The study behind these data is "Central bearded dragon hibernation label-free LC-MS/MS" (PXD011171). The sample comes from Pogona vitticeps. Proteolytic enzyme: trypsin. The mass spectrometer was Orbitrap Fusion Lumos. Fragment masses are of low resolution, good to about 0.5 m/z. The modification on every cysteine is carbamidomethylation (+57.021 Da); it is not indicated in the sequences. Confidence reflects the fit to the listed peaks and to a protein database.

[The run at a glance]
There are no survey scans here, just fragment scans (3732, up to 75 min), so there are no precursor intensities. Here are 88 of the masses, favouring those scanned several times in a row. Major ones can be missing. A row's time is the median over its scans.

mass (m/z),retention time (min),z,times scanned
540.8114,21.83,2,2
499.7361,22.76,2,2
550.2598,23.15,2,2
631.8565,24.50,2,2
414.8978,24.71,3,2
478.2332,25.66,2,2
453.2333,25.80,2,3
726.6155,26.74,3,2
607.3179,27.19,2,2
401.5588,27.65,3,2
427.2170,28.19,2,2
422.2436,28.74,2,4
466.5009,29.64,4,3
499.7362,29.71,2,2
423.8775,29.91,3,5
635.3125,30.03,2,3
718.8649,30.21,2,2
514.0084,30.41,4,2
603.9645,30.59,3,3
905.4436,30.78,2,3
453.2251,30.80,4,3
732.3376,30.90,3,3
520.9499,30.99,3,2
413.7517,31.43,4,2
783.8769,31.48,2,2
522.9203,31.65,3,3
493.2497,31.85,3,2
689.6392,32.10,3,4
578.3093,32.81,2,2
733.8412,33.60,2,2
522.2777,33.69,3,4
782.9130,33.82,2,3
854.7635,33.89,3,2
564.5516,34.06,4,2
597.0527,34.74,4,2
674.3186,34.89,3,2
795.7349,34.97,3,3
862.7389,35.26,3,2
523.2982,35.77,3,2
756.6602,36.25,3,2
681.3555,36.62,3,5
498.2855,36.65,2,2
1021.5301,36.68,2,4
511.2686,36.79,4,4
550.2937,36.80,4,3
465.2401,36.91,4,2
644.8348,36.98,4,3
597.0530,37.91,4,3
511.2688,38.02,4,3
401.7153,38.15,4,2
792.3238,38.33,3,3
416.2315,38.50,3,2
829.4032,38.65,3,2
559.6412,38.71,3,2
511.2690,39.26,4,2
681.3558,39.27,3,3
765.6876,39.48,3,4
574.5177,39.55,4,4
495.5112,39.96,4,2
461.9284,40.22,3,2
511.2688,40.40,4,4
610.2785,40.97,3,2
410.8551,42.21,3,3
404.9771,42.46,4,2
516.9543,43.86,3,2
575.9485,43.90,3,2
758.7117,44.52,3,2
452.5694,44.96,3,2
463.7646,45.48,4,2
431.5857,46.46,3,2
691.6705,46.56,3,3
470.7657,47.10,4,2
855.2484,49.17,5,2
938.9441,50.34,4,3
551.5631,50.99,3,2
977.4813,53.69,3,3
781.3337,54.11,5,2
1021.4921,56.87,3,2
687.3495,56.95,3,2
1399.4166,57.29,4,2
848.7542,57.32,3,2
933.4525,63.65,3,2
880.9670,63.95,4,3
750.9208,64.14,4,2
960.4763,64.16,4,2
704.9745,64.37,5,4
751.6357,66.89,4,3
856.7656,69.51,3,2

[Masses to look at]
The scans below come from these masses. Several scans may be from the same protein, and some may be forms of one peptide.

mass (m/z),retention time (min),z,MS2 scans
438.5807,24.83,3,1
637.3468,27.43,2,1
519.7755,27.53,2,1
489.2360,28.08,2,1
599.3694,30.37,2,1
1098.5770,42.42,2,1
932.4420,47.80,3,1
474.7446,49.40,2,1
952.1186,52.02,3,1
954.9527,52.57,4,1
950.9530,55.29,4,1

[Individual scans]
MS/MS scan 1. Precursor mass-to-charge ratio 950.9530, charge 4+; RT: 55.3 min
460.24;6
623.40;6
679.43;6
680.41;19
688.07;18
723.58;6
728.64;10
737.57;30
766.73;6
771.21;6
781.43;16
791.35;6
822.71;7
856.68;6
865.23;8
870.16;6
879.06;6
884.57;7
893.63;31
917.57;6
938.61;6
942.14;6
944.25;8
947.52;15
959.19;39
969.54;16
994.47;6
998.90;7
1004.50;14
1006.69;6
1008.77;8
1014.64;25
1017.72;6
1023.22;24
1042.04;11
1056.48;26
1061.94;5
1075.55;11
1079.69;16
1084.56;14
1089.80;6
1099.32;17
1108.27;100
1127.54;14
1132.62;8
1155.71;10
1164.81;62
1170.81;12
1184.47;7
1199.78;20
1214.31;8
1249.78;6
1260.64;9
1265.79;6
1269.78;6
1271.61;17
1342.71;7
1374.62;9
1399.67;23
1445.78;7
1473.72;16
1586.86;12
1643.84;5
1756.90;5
Fragment annotation: y4 460.24 | y5 +Y 623.40 | y6 +G 680.41 | y7 +T 781.43 | y9 +GM 969.54 | y10 +S 1056.48 | y11 +Q 1184.47 | y12 +S 1271.61 | y13 +A 1342.71 | y14 +G 1399.67 | y18(2+) 893.63 | y19(2+) +M 959.19 | y20(2+) +Q 1023.22 | y21(2+) +L 1079.69 | y22(2+) +G 1108.27 | y23(2+) +I 1164.81 | y24(2+) +V 1214.31 | y29(3+) 1004.50 | y30(3+) +L 1042.04 | y31(3+) +Q 1084.56 | y33(3+) +EE 1170.81 | y34(3+) +S 1199.78 | b7 791.35 | b8 +R 947.52 | b9 +Q 1075.55 | b10 +G 1132.62 | b11 +Q 1260.64 | b12 +N 1374.62 | b12(2+) 688.07 | b13 +V 1473.72 | b13(2+) 737.57 | b14 +I 1586.86 | b15 +G 1643.84 | b15(2+) 822.71 | b16 +L 1756.90 | b16(2+) 879.06 | b18(2+) +QM 1008.77 | b24(2+) 1265.79 | y23-H2O(2+) 1155.71
Best hit: GFSEEQLRQGQNVIGLQMGSNKGASQSGMTGYGMPR
P(correct): 99%
Protein: Transgelin (TAGLN3, A0A6J0V565)

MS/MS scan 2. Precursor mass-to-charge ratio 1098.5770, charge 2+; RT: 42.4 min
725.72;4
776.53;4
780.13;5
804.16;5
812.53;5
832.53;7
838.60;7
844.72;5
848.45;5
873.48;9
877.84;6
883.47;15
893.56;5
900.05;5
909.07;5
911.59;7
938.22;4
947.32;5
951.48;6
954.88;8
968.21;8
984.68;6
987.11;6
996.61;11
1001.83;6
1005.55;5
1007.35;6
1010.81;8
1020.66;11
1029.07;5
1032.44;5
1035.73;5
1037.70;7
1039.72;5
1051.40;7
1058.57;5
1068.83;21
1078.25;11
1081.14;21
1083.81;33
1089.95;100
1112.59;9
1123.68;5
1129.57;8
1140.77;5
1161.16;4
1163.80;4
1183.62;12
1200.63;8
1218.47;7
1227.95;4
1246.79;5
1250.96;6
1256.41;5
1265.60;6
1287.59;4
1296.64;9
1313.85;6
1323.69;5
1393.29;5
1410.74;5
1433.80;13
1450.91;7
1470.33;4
Fragment annotation: y8 873.48 | y12 1129.57 | y13 +A 1200.63 | b9 883.47 | b10 +L 996.61 | b15 1323.69 | b16 +S 1410.74 | y12-NH3 1112.59 | y13-NH3 1183.62 | y14-NH3 1296.64 | y15-NH3 1433.80 | parent-H2O(2+) 1089.95
Best hit: SSLSGSQVHLAGAAGSPRASLSR
P(correct): 99%
Protein: Proline-rich transmembrane protein 2 isoform X1 (PRRT2, A0A6J0U1L7)

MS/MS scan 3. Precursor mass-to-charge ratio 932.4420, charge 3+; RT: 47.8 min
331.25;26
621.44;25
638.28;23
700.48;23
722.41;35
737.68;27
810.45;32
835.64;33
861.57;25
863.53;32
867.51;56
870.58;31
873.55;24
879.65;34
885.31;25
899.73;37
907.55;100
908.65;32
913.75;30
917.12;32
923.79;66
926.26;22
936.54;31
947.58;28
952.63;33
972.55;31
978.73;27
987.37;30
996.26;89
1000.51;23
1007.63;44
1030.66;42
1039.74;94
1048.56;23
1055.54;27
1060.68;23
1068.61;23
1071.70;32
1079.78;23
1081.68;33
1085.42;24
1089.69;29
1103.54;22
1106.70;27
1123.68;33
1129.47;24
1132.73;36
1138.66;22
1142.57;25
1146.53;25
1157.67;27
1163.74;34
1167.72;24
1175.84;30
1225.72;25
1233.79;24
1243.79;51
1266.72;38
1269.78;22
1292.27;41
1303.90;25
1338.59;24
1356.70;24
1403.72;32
Fragment annotation: y6 621.44 | y7 +T 722.41 | y8 +L 835.64 | y9 +T 936.54 | y10 +A 1007.63 | y11 +V 1106.70 | y12 +C 1266.72 | y13 +H 1403.72 | y17(2+) 947.58 | y18(2+) +P 996.26 | y19(2+) +S 1039.74 | y21(2+) +SV 1132.73 | b3 +LGC 331.25 | b21(2+) 1138.66 | b7-H2O 700.48
Best hit: LGCNSSVSPSFQQHCVATLTTKASSQ
P(correct): 99%
Protein: Inositol-tetrakisphosphate 1-kinase (ITPK1, A0A6J0UCQ4)

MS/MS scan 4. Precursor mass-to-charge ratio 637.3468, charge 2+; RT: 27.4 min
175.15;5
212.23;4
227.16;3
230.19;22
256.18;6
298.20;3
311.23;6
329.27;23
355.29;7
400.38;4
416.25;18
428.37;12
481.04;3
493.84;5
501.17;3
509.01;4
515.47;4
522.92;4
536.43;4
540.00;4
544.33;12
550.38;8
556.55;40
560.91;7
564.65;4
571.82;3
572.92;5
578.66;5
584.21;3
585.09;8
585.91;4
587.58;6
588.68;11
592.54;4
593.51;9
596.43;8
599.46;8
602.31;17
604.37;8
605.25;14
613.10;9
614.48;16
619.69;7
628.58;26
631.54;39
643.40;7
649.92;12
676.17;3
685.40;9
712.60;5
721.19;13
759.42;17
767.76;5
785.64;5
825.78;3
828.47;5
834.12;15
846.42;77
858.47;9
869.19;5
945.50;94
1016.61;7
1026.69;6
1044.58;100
Fragment annotation: y1 +R 175.15 | y4 +PGS 416.25 | y5 +Q 544.33 | y6 +S 631.54 | y7 +Q 759.42 | y8 +S 846.42 | y9 +V 945.50 | y10 +V 1044.58 | y10(2+) 522.92 | b2 +TK 230.19 | b3 +V 329.27 | b4 +V 428.37 | b5 +S 515.47 | b6 +Q 643.40 | b8 +SQ 858.47 | y8-H2O 828.47 | b2-H2O 212.23 | b3-H2O 311.23 | a4 400.38 | parent-H2O(2+) 628.58
Best hit: TKVVSQSQPGSR
P(correct): 99%
Protein: CLIP-associating protein 2 isoform X1 (CLASP2, A0ABM5GQP6)

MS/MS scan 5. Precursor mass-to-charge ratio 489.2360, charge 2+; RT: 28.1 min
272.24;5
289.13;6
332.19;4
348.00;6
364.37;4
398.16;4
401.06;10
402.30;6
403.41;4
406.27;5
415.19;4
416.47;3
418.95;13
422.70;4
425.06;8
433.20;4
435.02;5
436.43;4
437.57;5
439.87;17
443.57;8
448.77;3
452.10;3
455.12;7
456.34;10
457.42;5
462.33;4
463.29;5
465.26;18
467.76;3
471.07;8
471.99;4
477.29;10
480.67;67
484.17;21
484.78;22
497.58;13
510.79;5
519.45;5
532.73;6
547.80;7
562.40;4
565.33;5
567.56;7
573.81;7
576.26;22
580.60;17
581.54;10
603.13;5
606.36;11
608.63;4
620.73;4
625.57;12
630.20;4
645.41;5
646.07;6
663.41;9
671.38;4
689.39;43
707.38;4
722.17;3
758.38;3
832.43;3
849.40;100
Fragment annotation: y5 576.26 | y6 +I 689.39 | y7 +C 849.40 | b2 +KC 289.13 | y6-H2O 671.38 | parent-H2O(2+) 480.67
Best hit: KCISCGPR
P(correct): 45%
Protein: Oxytocin-neurophysin 1 (OXT, A0A6J0VFB6), if the peptide is right

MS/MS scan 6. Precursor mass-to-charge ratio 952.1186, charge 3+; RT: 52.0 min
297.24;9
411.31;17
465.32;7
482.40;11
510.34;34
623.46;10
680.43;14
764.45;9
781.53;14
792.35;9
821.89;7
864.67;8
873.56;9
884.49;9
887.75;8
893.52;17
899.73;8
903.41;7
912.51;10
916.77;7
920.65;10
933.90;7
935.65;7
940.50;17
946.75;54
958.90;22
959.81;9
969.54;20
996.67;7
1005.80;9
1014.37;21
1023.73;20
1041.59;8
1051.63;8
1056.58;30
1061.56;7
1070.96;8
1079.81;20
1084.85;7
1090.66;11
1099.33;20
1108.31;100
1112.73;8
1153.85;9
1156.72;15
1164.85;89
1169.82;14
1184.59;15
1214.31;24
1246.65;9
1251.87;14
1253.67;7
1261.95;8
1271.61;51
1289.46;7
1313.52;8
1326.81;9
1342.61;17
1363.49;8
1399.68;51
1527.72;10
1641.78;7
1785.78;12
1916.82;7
Against scan 1, the neutral mass is about 946.45 Da lighter. Recurring here: that scan's y12, y13, y14, y18(2+), y19(2+), y22(2+), y23(2+) and y24(2+).
Fragment annotation: y5 623.46 | y6 +G 680.43 | y7 +T 781.53 | y8 +M 912.51 | y9 +G 969.54 | y10 +S 1056.58 | y11 +Q 1184.59 | y12 +S 1271.61 | y13 +A 1342.61 | y14 +G 1399.68 | y15 +K 1527.72 | y16 +N 1641.78 | y18 +GS 1785.78 | y18(2+) 893.52 | y19 +M 1916.82 | y19(2+) 958.90 | y22(2+) +GLQ 1108.31 | y23(2+) +I 1164.85 | y24(2+) +V 1214.31 | y12-H2O 1253.67 | b3-NH3 297.24 | b4-NH3 411.31 | b9-H2O 920.65 | b10-H2O 1051.63 | a10 1041.59 | b5-NH3 or y15(3+) 510.34 | y15(2+) or y7-NH3 764.45 | b16(2+) or b8-H2O 792.35 | y18-H2O(2+) or y26-H2O(3+) 884.49 | y21(2+) or b22-NH3(2+) 1079.81
Best hit: QGQNVIGLQMGSNKGASQSGMTGYGMPR
P(correct): 99%
Protein: Transgelin (TAGLN3, A0A6J0V565)

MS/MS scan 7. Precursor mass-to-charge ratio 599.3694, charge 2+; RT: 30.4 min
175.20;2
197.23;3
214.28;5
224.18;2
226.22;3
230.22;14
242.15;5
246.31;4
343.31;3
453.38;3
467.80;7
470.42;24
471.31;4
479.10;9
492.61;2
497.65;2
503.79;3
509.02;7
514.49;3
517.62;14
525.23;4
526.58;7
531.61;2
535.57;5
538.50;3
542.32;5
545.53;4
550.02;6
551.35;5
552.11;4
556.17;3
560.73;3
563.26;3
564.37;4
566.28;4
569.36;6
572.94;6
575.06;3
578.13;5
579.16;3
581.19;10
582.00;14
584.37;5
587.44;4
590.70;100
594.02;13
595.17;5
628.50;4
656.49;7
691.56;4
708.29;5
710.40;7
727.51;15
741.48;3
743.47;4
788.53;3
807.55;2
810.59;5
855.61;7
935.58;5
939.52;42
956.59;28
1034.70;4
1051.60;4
Fragment annotation: y2 +VK 246.31 | y8 855.61 | y9 +T 956.59 | y9(2+) 479.10 | b2 +QL 242.15 | b3 +T 343.31 | b10 1051.60 | y9-NH3 939.52 | b2-H2O 224.18 | b8-NH3 807.55 | b9-NH3 935.58 | b10-NH3 1034.70 | b10-H2O(2+) 517.62 | a2 214.28 | y7 or b7 727.51 | parent-H2O(2+) 590.70
Best hit: QLTKANAPKVK
P(correct): 99%
Protein: Glutamate dehydrogenase 1, mitochondrial (GLUD1, A0A6J0ULL7)

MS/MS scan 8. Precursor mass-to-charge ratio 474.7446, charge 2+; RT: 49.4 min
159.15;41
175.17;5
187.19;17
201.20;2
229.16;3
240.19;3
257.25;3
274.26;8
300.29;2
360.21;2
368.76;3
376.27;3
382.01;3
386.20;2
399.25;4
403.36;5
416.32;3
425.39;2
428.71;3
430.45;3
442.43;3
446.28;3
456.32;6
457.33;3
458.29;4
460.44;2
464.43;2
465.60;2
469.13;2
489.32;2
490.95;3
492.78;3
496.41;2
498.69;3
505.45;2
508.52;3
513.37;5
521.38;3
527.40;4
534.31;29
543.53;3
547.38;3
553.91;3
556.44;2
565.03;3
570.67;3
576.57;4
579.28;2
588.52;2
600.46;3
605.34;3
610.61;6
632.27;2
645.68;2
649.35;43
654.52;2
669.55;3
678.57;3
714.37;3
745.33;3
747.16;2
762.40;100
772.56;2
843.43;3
Fragment annotation: y1 +R 175.17 | y2 +V 274.26 | y3 +E 403.36 | y4 +M 534.31 | y5 +D 649.35 | y6 +L 762.40 | b2 +SV 187.19 | b3 +L 300.29 | y2-NH3 257.25 | y3-NH3 386.20 | y5-NH3 632.27 | a2 159.15
Best hit: SVLDMEVR
P(correct): 99%
Protein: Oxytocin-neurophysin 1 (OXT, A0A6J0VFB6)

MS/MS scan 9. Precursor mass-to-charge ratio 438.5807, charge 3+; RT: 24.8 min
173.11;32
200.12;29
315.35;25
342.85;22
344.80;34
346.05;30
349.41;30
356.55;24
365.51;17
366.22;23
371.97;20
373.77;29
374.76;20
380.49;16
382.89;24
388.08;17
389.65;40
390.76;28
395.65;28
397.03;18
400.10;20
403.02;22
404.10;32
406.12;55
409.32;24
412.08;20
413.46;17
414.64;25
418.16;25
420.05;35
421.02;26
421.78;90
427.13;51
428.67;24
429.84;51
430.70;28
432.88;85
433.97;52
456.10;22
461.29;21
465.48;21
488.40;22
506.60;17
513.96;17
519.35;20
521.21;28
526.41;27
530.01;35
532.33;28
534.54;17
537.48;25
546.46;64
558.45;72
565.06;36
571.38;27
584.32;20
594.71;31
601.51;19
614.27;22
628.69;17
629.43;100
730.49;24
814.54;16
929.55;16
Fragment annotation: y4 461.29 | y5 +A 532.33 | y6 +P 629.43 | y6(2+) 315.35 | y7 +T 730.49 | y8(2+) +Q 429.84 | y9 +A 929.55 | y9(2+) 465.48 | y11(2+) +AQ 565.06 | b6 584.32 | b9(2+) +TPA 427.13 | b8-H2O(2+) 382.89 | parent-H2O(3+) 432.88
Best hit: GKAQAQTPATKGR
P(correct): 99%
Protein: Tau-tubulin kinase 1 isoform X1 (TTBK1, A0ABM5FIQ2)

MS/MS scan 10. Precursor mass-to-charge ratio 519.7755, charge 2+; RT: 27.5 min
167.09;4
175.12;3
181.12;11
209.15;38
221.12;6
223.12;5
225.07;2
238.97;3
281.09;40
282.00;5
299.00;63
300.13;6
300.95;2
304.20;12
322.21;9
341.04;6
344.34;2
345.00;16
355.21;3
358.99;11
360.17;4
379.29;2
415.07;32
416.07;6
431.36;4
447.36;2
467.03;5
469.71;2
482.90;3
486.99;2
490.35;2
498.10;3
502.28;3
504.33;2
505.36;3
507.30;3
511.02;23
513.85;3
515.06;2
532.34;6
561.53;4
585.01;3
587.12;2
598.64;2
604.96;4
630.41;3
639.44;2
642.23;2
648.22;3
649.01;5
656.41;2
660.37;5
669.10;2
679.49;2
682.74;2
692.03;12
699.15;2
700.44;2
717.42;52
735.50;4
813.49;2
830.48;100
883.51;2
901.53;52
Fragment annotation: y1 +R 175.12 | y5 431.36 | y6 +T 532.34 | y7 +Q 660.37 | y8 +G 717.42 | y9 +I 830.48 | y10 +A 901.53 | b2 +HA 209.15 | b3 +I 322.21 | b4 +G 379.29 | b5 +Q 507.30 | y8-NH3 700.44 | y9-NH3 813.49 | y10-H2O 883.51 | b3-H2O 304.20 | b5-NH3 490.35 | a2 181.12 | parent-H2O(2+) 511.02
Best hit: HAIGQTAGAGR
P(correct): 99%
Protein: CLIP-associating protein 2 isoform X1 (CLASP2, A0ABM5GQP6)

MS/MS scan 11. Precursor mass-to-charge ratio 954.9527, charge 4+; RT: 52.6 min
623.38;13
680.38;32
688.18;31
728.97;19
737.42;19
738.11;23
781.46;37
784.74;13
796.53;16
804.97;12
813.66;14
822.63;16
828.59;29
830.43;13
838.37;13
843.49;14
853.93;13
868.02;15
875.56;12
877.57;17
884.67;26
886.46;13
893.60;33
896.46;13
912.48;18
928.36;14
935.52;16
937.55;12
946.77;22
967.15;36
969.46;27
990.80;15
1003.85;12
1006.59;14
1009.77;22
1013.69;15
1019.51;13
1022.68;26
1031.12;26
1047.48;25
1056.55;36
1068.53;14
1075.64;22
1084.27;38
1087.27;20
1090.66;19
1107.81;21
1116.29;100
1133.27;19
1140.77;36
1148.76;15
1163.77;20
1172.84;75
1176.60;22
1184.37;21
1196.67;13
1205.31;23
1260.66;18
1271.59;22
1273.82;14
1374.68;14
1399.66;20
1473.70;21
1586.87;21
Against scan 1, this peptide measures about 16.00 Da heavier. The peaks in common include scan 1's y5, y6, y7, y9, y10, y12, y14 and y18(2+). Shifted by that mass, divided by the ion's charge: that scan's b24(2+) to 1273.82, y19(2+) to 967.15, y20(2+) to 1031.12, y22(2+) to 1116.29, y23(2+) to 1172.84.
Fragment annotation: y5 623.38 | y6 +G 680.38 | y7 +T 781.46 | y8 +M 912.48 | y9 +G 969.46 | y10 +S 1056.55 | y12 +SQ 1271.59 | y14 +GA 1399.66 | y18(2+) 893.60 | y19(2+) +M[+15.9949] 967.15 | y20(2+) +Q 1031.12 | y22(2+) +GL 1116.29 | y23(2+) +I 1172.84 | y34(3+) 1205.31 | b9 1075.64 | b11 +GQ 1260.66 | b12 +N 1374.68 | b13 +V 1473.70 | b13(2+) 737.42 | b14 +I 1586.87 | b15(2+) +G 822.63 | b24(2+) 1273.82
Best hit: GFSEEQLRQGQNVIGLQM[+15.9949]GSNKGASQSGMTGYGMPR
P(correct): 99%
Protein: Transgelin (TAGLN3, A0A6J0V565)

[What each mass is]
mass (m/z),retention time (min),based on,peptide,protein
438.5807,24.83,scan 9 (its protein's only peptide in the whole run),GKAQAQTPATKGR,TTBK1 (rests on one peptide)
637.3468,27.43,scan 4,TKVVSQSQPGSR,CLASP2
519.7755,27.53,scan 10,HAIGQTAGAGR,CLASP2
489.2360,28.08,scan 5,KCISCGPR (only a guess),"OXT, if the peptide is right"
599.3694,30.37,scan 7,QLTKANAPKVK,GLUD1
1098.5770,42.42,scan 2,SSLSGSQVHLAGAAGSPRASLSR,PRRT2
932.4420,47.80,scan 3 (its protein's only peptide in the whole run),LGCNSSVSPSFQQHCVATLTTKASSQ,ITPK1 (rests on one peptide)
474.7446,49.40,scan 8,SVLDMEVR,OXT
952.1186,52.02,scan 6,QGQNVIGLQMGSNKGASQSGMTGYGMPR,TAGLN3
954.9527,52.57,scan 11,GFSEEQLRQGQNVIGLQM[+15.9949]GSNKGASQSGMTGYGMPR,TAGLN3
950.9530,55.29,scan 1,GFSEEQLRQGQNVIGLQMGSNKGASQSGMTGYGMPR,TAGLN3

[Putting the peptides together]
- Scans 1, 6 and 11: 2 peptides of Transgelin (TAGLN3, A0A6J0V565). These scans cover residues 161-196 of its 199 residues.
- Scans 4 and 10: 2 peptides of CLIP-associating protein 2 isoform X1 (CLASP2, A0ABM5GQP6). These scans cover residues 615-625 and 680-691 of its 1549 residues.